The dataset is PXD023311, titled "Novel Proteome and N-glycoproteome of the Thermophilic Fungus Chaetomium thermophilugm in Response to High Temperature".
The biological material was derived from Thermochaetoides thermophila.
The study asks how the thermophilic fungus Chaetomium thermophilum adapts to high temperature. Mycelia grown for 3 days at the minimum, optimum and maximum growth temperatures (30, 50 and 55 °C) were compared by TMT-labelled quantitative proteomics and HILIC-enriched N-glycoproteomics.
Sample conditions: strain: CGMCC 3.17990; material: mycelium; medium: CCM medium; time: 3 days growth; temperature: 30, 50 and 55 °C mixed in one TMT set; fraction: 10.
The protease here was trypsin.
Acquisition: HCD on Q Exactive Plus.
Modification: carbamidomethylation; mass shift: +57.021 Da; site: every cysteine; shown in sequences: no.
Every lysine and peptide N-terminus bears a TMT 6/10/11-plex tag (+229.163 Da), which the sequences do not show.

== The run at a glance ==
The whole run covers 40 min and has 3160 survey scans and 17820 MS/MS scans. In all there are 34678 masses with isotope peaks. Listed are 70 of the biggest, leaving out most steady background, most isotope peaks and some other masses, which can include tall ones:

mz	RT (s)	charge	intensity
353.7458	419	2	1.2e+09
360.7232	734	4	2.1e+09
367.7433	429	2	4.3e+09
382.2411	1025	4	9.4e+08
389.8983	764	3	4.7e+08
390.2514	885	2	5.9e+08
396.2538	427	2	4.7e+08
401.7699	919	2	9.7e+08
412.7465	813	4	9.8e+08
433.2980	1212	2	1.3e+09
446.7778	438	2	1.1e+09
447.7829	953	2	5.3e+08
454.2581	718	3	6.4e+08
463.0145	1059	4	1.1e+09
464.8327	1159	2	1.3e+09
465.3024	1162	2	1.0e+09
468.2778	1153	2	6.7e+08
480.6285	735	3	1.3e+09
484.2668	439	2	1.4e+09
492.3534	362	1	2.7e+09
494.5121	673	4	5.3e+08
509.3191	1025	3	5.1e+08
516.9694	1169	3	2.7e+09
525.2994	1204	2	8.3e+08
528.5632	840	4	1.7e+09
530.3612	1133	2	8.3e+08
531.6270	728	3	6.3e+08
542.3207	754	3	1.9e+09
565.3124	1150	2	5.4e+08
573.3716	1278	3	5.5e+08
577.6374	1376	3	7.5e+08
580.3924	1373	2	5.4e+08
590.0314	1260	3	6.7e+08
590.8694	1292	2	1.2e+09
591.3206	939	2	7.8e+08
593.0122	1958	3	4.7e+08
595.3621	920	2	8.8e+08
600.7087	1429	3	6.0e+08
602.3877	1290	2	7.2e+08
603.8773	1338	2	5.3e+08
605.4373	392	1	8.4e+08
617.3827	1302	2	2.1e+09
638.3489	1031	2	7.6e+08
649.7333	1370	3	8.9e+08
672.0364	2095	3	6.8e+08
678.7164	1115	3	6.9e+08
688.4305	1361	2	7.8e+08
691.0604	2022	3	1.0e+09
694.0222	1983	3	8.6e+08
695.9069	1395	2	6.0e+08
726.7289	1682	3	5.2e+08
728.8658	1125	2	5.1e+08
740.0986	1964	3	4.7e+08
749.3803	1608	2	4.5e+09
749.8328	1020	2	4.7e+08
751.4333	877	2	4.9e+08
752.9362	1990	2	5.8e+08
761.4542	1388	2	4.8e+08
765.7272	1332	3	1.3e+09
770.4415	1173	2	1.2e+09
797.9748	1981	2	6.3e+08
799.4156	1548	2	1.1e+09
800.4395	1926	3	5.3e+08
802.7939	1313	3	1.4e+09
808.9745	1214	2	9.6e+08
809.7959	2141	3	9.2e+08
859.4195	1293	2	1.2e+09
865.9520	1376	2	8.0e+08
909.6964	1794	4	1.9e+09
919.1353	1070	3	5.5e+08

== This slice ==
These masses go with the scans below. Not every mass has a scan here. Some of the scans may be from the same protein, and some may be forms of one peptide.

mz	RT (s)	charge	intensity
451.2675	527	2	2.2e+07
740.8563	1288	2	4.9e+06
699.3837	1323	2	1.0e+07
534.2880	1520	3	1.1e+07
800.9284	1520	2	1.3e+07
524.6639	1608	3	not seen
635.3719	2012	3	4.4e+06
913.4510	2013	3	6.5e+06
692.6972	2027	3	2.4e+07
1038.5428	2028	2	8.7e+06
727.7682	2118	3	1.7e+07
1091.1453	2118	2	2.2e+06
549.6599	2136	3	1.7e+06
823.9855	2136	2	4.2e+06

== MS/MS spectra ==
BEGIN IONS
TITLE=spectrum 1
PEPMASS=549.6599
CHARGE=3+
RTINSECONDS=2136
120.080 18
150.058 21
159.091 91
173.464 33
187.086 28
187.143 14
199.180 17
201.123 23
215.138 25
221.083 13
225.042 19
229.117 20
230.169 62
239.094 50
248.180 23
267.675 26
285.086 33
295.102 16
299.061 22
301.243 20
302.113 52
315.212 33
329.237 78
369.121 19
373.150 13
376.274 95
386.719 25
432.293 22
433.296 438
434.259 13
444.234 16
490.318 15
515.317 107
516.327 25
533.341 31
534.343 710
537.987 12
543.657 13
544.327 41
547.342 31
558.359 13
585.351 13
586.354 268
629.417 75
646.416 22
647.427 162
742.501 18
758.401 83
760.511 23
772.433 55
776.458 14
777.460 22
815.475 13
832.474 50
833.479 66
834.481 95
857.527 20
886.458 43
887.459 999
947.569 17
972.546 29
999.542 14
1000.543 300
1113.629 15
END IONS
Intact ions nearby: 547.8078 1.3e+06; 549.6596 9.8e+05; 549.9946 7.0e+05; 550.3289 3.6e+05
Proposed peptide: VWAWDLLTGK
Match confidence: confident, 99%
Other possibilities: -
Annotated peaks: 159.091 (imm W), 187.143 (internal LT-CO), 201.123 (internal DL-CO), 215.138 (internal LT), 229.117 (internal DL), 230.169 (whole tag), 267.675 (y3(2+)), 301.243 (a1), 302.113 (internal WD), 315.212 (y4-H2O(2+)), 329.237 (b1), 373.150 (internal AWD), 376.274 (y1), 433.296 (y2), 515.317 (b2), 534.343 (y3), 543.657 (precursor-H2O(3+)), 558.359 (a3), 586.354 (b3), 629.417 (y4-H2O), 647.427 (y4), 742.501 (y5-H2O), 760.511 (y5), 772.433 (b4), 857.527 (y6-H2O), 887.459 (b5), 972.546 (a6), 1000.543 (b6), 1113.629 (b7)

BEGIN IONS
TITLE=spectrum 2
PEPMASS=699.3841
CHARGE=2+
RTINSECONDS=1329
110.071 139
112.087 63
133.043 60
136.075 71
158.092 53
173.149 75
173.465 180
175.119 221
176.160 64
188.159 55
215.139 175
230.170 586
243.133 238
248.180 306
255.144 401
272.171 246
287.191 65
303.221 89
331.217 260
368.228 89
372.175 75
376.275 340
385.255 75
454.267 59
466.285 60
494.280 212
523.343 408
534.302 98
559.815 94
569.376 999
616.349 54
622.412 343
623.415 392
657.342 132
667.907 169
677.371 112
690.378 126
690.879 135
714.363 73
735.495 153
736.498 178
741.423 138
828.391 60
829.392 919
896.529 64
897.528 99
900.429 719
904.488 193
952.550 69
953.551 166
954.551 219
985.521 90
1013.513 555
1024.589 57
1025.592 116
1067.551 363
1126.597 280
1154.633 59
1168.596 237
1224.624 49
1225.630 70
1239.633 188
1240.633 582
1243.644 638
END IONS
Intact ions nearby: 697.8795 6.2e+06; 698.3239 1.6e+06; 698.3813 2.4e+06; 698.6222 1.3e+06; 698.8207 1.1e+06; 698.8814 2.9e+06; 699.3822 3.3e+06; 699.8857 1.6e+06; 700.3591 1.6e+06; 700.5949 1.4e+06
Proposed peptide: TYYGDAILPR
Match confidence: confident, 99%
Other possibilities: -
Annotated peaks: 112.087 (imm R-NH3), 136.075 (imm Y), 158.092 (y1-NH3), 175.119 (y1), 230.170 (whole tag), 255.144 (y2-NH3), 272.171 (y2), 303.221 (a1), 331.217 (b1), 368.228 (y3-NH3), 385.255 (y3), 466.285 (a2), 494.280 (b2), 569.376 (y5), 657.342 (b3), 690.378 (precursor-H2O(2+)), 690.879 (precursor-H2O(2+) iso1), 714.363 (b4), 741.423 (y7), 829.392 (b5), 900.429 (b6), 904.488 (y8), 985.521 (a7), 1013.513 (b7), 1067.551 (y9), 1126.597 (b8)

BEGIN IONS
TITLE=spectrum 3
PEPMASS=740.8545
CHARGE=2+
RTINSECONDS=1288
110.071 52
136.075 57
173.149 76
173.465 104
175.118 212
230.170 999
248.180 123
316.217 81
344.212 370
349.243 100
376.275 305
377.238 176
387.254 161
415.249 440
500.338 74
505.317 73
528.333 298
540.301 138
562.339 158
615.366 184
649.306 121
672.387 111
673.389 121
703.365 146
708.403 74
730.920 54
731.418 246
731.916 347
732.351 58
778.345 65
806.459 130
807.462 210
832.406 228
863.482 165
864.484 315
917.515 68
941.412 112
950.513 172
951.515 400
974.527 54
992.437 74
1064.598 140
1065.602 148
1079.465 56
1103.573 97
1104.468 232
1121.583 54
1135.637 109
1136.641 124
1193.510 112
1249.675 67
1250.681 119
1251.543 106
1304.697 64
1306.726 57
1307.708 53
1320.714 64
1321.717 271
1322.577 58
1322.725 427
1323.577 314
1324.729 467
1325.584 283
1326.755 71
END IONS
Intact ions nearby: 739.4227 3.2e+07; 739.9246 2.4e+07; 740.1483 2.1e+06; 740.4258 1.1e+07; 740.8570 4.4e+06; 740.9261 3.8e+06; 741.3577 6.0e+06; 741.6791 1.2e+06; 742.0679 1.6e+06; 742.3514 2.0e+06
Proposed peptide: FYYECSNLR
Match confidence: confident, 99%
Other possibilities: -
Annotated peaks: 136.075 (imm Y), 175.118 (y1), 230.170 (whole tag), 349.243 (a1), 377.238 (b1), 540.301 (b2), 649.306 (y5), 703.365 (b3), 778.345 (y6), 832.406 (b4), 941.412 (y7), 992.437 (b5), 1079.465 (b6), 1104.468 (y8), 1193.510 (b7)
Probable co-eluting peptide: NALSGPFGEK, 2+, precursor 739.42. Ions: 376.275 (y1), 415.249 (b2), 505.317 (y2), 528.333 (b3), 562.339 (y3), 615.366 (b4), 672.387 (b5), 806.459 (y5), 863.482 (y6), 950.513 (y7)

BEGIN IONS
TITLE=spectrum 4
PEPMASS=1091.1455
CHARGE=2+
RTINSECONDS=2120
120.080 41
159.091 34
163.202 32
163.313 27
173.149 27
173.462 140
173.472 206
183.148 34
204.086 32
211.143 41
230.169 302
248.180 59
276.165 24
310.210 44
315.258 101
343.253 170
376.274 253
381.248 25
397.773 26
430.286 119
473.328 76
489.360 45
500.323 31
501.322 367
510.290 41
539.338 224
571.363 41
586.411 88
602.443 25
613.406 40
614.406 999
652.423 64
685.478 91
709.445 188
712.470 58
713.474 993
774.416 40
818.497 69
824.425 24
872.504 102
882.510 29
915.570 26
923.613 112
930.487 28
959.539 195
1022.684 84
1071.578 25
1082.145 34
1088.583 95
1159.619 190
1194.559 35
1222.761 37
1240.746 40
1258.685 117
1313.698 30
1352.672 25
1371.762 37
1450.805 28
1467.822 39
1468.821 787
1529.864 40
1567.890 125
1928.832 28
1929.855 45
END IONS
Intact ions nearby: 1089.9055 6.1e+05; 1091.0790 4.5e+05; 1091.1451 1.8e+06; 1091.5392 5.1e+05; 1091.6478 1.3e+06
Proposed peptide: ISALVPLVAESYGIYK
Match confidence: confident, 99%
Other possibilities: -
Annotated peaks: 183.148 (internal PL-CO), 211.143 (internal PL), 230.169 (whole tag), 310.210 (internal LVP), 315.258 (a1), 343.253 (b1), 376.274 (y1), 381.248 (internal ALVP), 430.286 (b2), 473.328 (a3), 501.322 (b3), 510.290 (internal PLVAE), 539.338 (y2), 586.411 (a4), 614.406 (b4), 652.423 (y3), 685.478 (a5), 709.445 (y4), 713.474 (b5), 872.504 (y5), 923.613 (b7), 959.539 (y6), 1022.684 (b8), 1082.145 (precursor-H2O(2+)), 1088.583 (y7), 1159.619 (y8), 1222.761 (b10), 1258.685 (y9), 1371.762 (y10), 1450.805 (y11-H2O), 1468.821 (y11), 1529.864 (b13), 1567.890 (y12)

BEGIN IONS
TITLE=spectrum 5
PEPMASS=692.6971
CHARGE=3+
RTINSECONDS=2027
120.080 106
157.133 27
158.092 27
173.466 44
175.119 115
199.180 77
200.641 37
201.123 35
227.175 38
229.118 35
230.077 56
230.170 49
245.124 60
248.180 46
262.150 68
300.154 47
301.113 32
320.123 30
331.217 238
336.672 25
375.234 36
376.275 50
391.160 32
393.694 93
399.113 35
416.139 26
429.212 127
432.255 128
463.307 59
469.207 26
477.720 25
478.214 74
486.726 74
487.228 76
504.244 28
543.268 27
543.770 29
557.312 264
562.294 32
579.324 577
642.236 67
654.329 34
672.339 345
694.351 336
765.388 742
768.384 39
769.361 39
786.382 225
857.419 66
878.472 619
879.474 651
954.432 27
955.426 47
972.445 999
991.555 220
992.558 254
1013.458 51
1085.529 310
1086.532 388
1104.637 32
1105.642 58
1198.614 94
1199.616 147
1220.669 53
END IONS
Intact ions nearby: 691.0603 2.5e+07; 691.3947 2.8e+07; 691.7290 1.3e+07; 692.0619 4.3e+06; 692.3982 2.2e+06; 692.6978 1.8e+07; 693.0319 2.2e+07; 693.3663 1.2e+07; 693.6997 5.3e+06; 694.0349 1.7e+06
Proposed peptide: TPEDNADLLIADFGLSR
Match confidence: confident, 99%
Other possibilities: -
Annotated peaks: 120.080 (imm F), 158.092 (y1-NH3), 175.119 (y1), 199.180 (internal LL-CO), 201.123 (internal LS), 227.175 (internal LL), 229.118 (internal DL), 230.077 (internal DN), 230.170 (whole tag), 245.124 (y2-NH3), 262.150 (y2), 300.154 (internal ADL), 301.113 (internal DNA), 320.123 (internal DFG), 331.217 (b1), 375.234 (y3), 391.160 (internal ADFG), 416.139 (internal DNAD), 432.255 (y4), 557.312 (b3), 562.294 (y5-NH3), 579.324 (y5), 642.236 (internal PEDNAD), 654.329 (b4-H2O), 672.339 (b4), 694.351 (y6), 765.388 (y7), 769.361 (b5-NH3), 786.382 (b5), 857.419 (b6), 878.472 (y8), 879.474 (y8 iso1), 954.432 (b7-H2O), 955.426 (b7-NH3), 972.445 (b7), 991.555 (y9), 992.558 (y9 iso1), 1085.529 (b8), 1086.532 (b8 iso1), 1104.637 (y10), 1198.614 (b9)

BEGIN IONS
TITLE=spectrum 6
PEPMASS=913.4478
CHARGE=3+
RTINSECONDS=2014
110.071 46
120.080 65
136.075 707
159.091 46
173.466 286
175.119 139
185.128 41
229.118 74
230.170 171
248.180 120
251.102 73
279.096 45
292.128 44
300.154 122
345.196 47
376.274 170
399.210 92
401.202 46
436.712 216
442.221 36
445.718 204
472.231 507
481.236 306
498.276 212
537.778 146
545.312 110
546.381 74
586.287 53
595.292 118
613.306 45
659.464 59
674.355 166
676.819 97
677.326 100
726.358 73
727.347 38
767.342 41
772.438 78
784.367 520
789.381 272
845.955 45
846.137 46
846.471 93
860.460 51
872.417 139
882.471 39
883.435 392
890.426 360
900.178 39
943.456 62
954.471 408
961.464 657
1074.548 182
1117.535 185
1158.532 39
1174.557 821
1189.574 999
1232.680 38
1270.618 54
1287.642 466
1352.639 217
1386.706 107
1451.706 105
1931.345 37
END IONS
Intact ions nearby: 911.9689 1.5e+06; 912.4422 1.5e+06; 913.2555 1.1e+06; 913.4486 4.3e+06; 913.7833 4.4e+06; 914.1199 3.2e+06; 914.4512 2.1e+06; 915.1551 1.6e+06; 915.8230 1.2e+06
Proposed peptide: DVTEDTALDYVLGYAVGNDVSHR
Match confidence: confident, 99%
Other possibilities: -
Annotated peaks: 110.071 (imm H), 136.075 (imm Y), 175.119 (y1), 185.128 (internal AL), 229.118 (internal LD), 230.170 (whole tag), 251.102 (internal DY-CO), 279.096 (internal DY), 292.128 (internal GYA), 300.154 (internal ALD), 345.196 (b1), 399.210 (y3), 401.202 (internal DTAL), 442.221 (y8(2+)), 498.276 (y4), 545.312 (b3), 595.292 (y5-H2O), 613.306 (y5), 674.355 (b4), 727.347 (y6), 767.342 (y7-NH3), 784.367 (y7), 789.381 (b5), 872.417 (b6-H2O), 883.435 (y8), 890.426 (b6), 943.456 (b7-H2O), 954.471 (y9), 961.464 (b7), 1074.548 (b8), 1117.535 (y10), 1174.557 (y11), 1189.574 (b9), 1270.618 (y12-NH3), 1287.642 (y12), 1352.639 (b10), 1386.706 (y13), 1451.706 (b11)

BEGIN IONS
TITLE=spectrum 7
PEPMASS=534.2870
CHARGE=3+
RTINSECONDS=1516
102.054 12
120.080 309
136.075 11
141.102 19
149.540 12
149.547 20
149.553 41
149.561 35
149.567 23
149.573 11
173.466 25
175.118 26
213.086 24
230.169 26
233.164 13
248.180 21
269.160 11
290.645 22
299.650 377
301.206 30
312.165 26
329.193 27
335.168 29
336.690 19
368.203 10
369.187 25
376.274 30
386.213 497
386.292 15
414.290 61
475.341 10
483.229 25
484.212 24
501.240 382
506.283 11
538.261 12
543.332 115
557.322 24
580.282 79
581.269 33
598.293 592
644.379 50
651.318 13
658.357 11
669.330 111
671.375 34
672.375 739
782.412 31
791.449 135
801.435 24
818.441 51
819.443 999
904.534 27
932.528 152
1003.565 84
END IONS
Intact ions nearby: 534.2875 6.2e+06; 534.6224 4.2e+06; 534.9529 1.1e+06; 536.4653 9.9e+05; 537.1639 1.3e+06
Proposed peptide: AIEEFIAPN(+0.98)GPGR
Match confidence: confident, 99%
Other possibilities: -
Annotated peaks: 102.054 (imm E), 120.080 (imm F), 175.118 (y1), 213.086 (internal PN(+0.98)), 230.169 (whole tag), 299.650 (y6(2+)), 301.206 (b1), 312.165 (y3-NH3), 329.193 (y3), 335.168 (y7(2+)), 368.203 (y4-H2O), 369.187 (y4-NH3), 386.213 (y4), 386.292 (a2), 414.290 (b2), 484.212 (y5-NH3), 501.240 (y5), 543.332 (b3), 581.269 (y6-NH3), 598.293 (y6), 644.379 (a4), 669.330 (y7), 672.375 (b4), 782.412 (y8), 791.449 (a5), 801.435 (b5-H2O), 819.443 (b5), 904.534 (a6), 932.528 (b6), 1003.565 (b7)

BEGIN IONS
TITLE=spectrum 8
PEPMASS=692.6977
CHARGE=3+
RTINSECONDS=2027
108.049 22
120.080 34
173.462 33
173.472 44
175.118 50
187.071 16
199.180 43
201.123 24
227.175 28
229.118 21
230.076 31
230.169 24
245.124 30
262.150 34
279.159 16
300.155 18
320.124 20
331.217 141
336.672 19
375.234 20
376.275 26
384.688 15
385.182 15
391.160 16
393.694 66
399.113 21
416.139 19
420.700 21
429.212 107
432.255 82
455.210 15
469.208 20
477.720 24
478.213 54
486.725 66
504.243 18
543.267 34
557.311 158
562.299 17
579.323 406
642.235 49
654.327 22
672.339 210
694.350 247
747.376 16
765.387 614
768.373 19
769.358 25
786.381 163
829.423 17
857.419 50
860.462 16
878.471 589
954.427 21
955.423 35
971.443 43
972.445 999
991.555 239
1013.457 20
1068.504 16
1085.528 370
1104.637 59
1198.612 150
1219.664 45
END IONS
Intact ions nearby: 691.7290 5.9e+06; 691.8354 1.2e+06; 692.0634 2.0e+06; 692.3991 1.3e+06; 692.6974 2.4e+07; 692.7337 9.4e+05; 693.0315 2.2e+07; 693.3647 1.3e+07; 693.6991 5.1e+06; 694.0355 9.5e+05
The same precursor as scan 5 and at about the same time. Shared peaks include scan 5's y3, y4, y5, y6, y7, y8, y9 and y10.
Proposed peptide: TPEDNADLLIADFGLSR
Match confidence: confident, 99%
Other possibilities: -
Annotated peaks: 120.080 (imm F), 175.118 (y1), 187.071 (internal AD), 199.180 (internal LL-CO), 201.123 (internal LS), 227.175 (internal LL), 229.118 (internal DL), 230.076 (internal DN), 230.169 (whole tag), 245.124 (y2-NH3), 262.150 (y2), 300.155 (internal ADL), 320.124 (internal DFG), 331.217 (b1), 375.234 (y3), 391.160 (internal ADFG), 416.139 (internal DNAD), 432.255 (y4), 557.311 (b3), 562.299 (y5-NH3), 579.323 (y5), 642.235 (internal PEDNAD), 654.327 (b4-H2O), 672.339 (b4), 694.350 (y6), 747.376 (y7-H2O), 765.387 (y7), 768.373 (b5-H2O), 769.358 (b5-NH3), 786.381 (b5), 829.423 (a6), 857.419 (b6), 860.462 (y8-H2O), 878.471 (y8), 954.427 (b7-H2O), 955.423 (b7-NH3), 972.445 (b7), 991.555 (y9), 1068.504 (b8-NH3), 1085.528 (b8), 1104.637 (y10), 1198.612 (b9), 1219.664 (y11)

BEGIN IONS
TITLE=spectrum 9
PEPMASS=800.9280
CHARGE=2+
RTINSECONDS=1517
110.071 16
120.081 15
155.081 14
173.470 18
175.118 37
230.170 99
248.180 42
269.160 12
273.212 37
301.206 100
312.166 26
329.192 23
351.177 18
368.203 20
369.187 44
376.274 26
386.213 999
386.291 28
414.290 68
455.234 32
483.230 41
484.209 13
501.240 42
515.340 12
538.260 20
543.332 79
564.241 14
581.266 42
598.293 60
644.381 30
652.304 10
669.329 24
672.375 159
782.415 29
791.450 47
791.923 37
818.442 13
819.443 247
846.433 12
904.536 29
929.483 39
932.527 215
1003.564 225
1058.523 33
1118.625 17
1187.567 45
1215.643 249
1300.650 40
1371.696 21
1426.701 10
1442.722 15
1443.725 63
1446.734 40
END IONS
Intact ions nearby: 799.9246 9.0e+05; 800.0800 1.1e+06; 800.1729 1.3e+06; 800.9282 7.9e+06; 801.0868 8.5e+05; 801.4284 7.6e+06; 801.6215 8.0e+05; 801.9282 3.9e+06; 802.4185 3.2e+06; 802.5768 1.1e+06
The same neutral mass as scan 7, in a different charge state and at about the same time. The peaks in common include that scan's b7, y1, y3, y4, y5, y6, y7 and y8.
Proposed peptide: AIEEFIAPN(+0.98)GPGR
Match confidence: confident, 99%
Other possibilities: -
Annotated peaks: 120.081 (imm F), 155.081 (internal GP), 175.118 (y1), 230.170 (whole tag), 273.212 (a1), 301.206 (b1), 312.166 (y3-NH3), 329.192 (y3), 368.203 (y4-H2O), 369.187 (y4-NH3), 386.213 (y4), 386.291 (a2), 414.290 (b2), 484.209 (y5-NH3), 501.240 (y5), 515.340 (a3), 543.332 (b3), 581.266 (y6-NH3), 598.293 (y6), 644.381 (a4), 652.304 (y7-NH3), 669.329 (y7), 672.375 (b4), 782.415 (y8), 791.450 (a5), 791.923 (precursor-H2O(2+)), 819.443 (b5), 904.536 (a6), 929.483 (y9), 932.527 (b6), 1003.564 (b7), 1058.523 (y10), 1187.567 (y11), 1215.643 (b9), 1300.650 (y12)

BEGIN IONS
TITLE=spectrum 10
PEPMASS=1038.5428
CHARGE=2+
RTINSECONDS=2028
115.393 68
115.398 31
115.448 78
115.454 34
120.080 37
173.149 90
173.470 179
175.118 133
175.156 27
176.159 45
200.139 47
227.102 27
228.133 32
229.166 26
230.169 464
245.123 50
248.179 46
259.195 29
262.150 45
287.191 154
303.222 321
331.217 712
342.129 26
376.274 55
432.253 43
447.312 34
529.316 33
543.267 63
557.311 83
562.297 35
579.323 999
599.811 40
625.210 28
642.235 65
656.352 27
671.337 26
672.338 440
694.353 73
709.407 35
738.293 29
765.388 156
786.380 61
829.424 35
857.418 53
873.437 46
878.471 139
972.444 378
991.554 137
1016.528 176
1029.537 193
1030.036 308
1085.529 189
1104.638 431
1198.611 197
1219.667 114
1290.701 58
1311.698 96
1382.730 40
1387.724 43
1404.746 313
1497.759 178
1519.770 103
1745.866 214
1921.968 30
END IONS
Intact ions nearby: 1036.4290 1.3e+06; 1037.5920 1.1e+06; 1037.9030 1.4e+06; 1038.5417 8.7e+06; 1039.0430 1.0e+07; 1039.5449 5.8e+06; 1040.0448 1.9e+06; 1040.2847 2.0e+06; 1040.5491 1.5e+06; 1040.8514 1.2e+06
The same neutral mass as scan 8, at another charge and at about the same time. Recurring here: that scan's y4, y5, y6, y7, y8, y9, y10 and y11.
Proposed peptide: TPEDNADLLIADFGLSR
Match confidence: confident, 99%
Other possibilities: -
Annotated peaks: 120.080 (imm F), 175.118 (y1), 227.102 (internal PE), 230.169 (whole tag), 245.123 (y2-NH3), 262.150 (y2), 303.222 (a1), 331.217 (b1), 342.129 (internal PED), 432.253 (y4), 529.316 (a3), 557.311 (b3), 562.297 (y5-NH3), 579.323 (y5), 642.235 (internal PEDNAD), 672.338 (b4), 694.353 (y6), 765.388 (y7), 786.380 (b5), 829.424 (a6), 857.418 (b6), 873.437 (y16(2+)), 878.471 (y8), 972.444 (b7), 991.554 (y9), 1029.537 (precursor-H2O(2+)), 1030.036 (precursor-NH3(2+)), 1085.529 (b8), 1104.638 (y10), 1198.611 (b9), 1219.667 (y11), 1290.701 (y12), 1311.698 (b10), 1382.730 (b11), 1387.724 (y13-NH3), 1404.746 (y13), 1497.759 (b12), 1519.770 (y14), 1745.866 (y16)

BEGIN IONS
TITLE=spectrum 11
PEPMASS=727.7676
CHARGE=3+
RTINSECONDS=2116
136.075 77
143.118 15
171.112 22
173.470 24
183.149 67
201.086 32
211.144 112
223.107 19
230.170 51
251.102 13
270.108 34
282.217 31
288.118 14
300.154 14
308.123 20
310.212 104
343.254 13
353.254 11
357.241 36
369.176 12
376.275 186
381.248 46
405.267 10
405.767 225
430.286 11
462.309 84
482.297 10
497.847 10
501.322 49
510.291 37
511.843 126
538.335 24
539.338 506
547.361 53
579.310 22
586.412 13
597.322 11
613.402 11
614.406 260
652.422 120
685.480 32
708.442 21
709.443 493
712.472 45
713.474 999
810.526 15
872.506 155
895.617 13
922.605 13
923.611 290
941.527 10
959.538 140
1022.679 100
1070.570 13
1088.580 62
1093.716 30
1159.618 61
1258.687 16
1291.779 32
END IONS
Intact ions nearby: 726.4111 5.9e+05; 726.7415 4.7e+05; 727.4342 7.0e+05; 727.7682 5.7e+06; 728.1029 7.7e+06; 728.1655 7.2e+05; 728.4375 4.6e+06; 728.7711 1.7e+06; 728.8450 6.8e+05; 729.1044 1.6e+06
The same neutral mass as scan 4, at another charge and at about the same time. Recurring here: that scan's y2, y3, y4, y5, y6, y7, y8 and y9.
Proposed peptide: ISALVPLVAESYGIYK
Match confidence: confident, 99%
Other possibilities: -
Annotated peaks: 136.075 (imm Y), 143.118 (internal VA-CO), 171.112 (internal VA), 183.149 (internal PL-CO), 201.086 (internal AE), 211.144 (internal PL), 223.107 (internal SY-CO), 230.170 (whole tag), 251.102 (internal SY), 270.108 (internal AES-H2O), 288.118 (internal AES), 300.154 (internal VAE), 308.123 (internal SYG), 310.212 (internal LVP), 343.254 (b1), 376.275 (y1), 381.248 (internal ALVP), 430.286 (b2), 501.322 (b3), 510.291 (internal PLVAE), 539.338 (y2), 586.412 (a4), 597.322 (internal PLVAES), 614.406 (b4), 652.422 (y3), 685.480 (a5), 709.443 (y4), 713.474 (b5), 810.526 (b6), 872.506 (y5), 895.617 (a7), 923.611 (b7), 941.527 (y6-H2O), 959.538 (y6), 1022.679 (b8), 1070.570 (y7-H2O), 1088.580 (y7), 1093.716 (b9), 1159.618 (y8), 1258.687 (y9), 1291.779 (b11-H2O)

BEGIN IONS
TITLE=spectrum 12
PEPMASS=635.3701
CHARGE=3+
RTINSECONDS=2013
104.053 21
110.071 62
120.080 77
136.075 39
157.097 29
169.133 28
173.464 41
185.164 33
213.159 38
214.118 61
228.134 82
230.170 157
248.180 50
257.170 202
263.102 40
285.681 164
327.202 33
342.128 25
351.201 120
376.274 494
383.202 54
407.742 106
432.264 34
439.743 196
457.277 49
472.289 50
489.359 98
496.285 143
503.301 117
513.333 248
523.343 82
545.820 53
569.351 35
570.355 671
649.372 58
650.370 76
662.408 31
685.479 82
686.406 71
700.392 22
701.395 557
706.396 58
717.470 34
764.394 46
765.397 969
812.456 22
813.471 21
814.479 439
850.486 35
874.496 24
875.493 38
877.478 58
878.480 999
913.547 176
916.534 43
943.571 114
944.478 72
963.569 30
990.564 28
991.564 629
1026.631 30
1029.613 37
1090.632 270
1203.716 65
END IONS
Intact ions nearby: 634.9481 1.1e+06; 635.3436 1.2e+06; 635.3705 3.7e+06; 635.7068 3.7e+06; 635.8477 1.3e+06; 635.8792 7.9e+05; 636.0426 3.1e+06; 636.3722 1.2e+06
Proposed peptide: TTAFDLLVLMGHK
Match confidence: confident, 99%
Other possibilities: -
Annotated peaks: 104.053 (imm M), 110.071 (imm H), 120.080 (imm F), 185.164 (internal LV-CO), 213.159 (internal LV), 230.170 (whole tag), 257.170 (y2(2+)), 263.102 (internal FD), 285.681 (y3(2+)), 351.201 (y4(2+)), 376.274 (y1), 407.742 (y5(2+)), 432.264 (b2), 457.277 (y6(2+)), 503.301 (b3), 513.333 (y2), 570.355 (y3), 650.370 (b4), 701.395 (y4), 765.397 (b5), 814.479 (y5), 850.486 (a6), 878.480 (b6), 913.547 (y6), 963.569 (a7), 991.564 (b7), 1026.631 (y7), 1090.632 (b8), 1203.716 (b9)

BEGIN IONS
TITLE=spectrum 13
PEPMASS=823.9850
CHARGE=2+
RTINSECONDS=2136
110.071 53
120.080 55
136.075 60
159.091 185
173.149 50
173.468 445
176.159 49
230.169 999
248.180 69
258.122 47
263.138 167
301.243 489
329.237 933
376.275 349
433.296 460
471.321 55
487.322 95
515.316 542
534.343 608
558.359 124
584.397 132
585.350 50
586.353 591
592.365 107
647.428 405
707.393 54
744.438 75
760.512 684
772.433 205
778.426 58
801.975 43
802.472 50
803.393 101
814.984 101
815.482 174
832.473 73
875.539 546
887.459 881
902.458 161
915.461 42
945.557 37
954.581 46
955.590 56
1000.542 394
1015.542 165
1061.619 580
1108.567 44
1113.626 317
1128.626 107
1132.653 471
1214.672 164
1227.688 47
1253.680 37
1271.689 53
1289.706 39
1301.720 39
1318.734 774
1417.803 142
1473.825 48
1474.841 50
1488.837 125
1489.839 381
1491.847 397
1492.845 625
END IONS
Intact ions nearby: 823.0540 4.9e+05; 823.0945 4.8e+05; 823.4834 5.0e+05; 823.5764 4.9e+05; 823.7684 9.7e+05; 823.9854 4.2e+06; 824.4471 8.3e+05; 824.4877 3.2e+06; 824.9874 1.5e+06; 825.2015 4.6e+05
The same neutral mass as scan 1, in a different charge state and at about the same time. The peaks in common include that scan's b5, b6, b7, y1, y2, y3, y4 and y5.
Proposed peptide: VWAWDLLTGK
Match confidence: confident, 99%
Other possibilities: -
Annotated peaks: 159.091 (imm W), 230.169 (whole tag), 258.122 (internal WA), 301.243 (a1), 329.237 (b1), 376.275 (y1), 433.296 (y2), 487.322 (a2), 515.316 (b2), 534.343 (y3), 558.359 (a3), 586.353 (b3), 647.428 (y4), 744.438 (a4), 760.512 (y5), 772.433 (b4), 814.984 (precursor-H2O(2+)), 815.482 (precursor-H2O(2+) iso1), 875.539 (y6), 887.459 (b5), 1000.542 (b6), 1061.619 (y7), 1113.626 (b7), 1132.653 (y8), 1214.672 (b8), 1253.680 (b9-H2O), 1271.689 (b9), 1318.734 (y9)

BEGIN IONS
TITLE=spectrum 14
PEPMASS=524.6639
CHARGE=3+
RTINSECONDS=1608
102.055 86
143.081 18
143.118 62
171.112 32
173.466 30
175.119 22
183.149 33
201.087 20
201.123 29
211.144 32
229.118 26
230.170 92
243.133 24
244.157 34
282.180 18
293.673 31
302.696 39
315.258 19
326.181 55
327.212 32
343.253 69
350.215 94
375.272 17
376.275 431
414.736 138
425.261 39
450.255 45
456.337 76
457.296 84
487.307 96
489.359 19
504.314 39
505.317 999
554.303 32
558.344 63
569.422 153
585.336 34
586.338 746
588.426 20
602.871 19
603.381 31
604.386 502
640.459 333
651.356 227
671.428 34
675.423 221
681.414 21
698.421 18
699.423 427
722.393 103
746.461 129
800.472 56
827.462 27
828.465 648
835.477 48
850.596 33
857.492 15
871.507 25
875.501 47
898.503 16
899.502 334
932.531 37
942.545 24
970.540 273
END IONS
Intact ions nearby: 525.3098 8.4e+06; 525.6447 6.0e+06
Proposed peptide: LLLAPLAPEHIR
Match confidence: confident, 99%
Other possibilities: -
Annotated peaks: 102.055 (imm E), 175.119 (y1), 230.170 (whole tag), 315.258 (a1), 326.181 (y5(2+)), 343.253 (b1), 425.261 (y3), 456.337 (b2), 554.303 (y4), 569.422 (b3), 640.459 (b4), 651.356 (y5), 722.393 (y6), 835.477 (y7), 850.596 (b6), 932.531 (y8)
Probable co-eluting peptide: INELEAAVEK, 3+, precursor 525.31. Ions: 376.275 (y1), 457.296 (b2), 505.317 (y2), 586.338 (b3), 604.386 (y3), 675.423 (y4), 699.423 (b4), 746.461 (y5), 828.465 (b5), 875.501 (y6), 899.502 (b6), 970.540 (b7)

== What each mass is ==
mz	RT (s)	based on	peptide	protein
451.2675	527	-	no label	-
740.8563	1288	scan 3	FYYECSNLR	Uncharacterized protein (G0S106)
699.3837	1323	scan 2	TYYGDAILPR	Fumarylacetoacetase-like C-terminal domain-containing protein (G0SCI3)
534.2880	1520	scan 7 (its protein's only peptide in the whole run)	AIEEFIAPN(+0.98)GPGR	Carnitine O-acetyltransferase, mitochondrial (G0S646) (rests on one peptide)
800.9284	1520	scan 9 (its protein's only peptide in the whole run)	AIEEFIAPN(+0.98)GPGR	Carnitine O-acetyltransferase, mitochondrial (G0S646) (rests on one peptide)
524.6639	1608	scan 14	LLLAPLAPEHIR	Fumarylacetoacetase-like C-terminal domain-containing protein (G0SCI3)
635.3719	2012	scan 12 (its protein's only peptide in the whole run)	TTAFDLLVLMGHK	Uncharacterized protein (G0S052) (rests on one peptide)
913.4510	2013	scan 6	DVTEDTALDYVLGYAVGNDVSHR	Fumarylacetoacetase-like C-terminal domain-containing protein (G0SCI3)
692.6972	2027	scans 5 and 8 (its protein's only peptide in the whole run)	TPEDNADLLIADFGLSR	Calcium/calmodulin dependent protein kinase-like protein (G0S266) (rests on one peptide)
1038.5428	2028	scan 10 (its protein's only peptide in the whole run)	TPEDNADLLIADFGLSR	Calcium/calmodulin dependent protein kinase-like protein (G0S266) (rests on one peptide)
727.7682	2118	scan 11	ISALVPLVAESYGIYK	Uncharacterized protein (G0S106)
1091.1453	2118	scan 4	ISALVPLVAESYGIYK	Uncharacterized protein (G0S106)
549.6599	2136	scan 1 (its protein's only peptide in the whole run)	VWAWDLLTGK	Uncharacterized protein (G0SGA3) (rests on one peptide)
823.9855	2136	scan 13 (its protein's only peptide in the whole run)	VWAWDLLTGK	Uncharacterized protein (G0SGA3) (rests on one peptide)

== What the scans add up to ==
- Scans 2, 6 and 14: 3 peptides of Fumarylacetoacetase-like C-terminal domain-containing protein (CTHT_0057330, G0SCI3, Chaetomium thermophilum). These scans cover residues 17-26, 59-70 and 139-161 of its 291 residues.
- Scans 3, 4 and 11: 2 peptides of Uncharacterized protein (CTHT_0011900, G0S106, Chaetomium thermophilum). These scans cover residues 192-207 and 243-251 of its 1050 residues.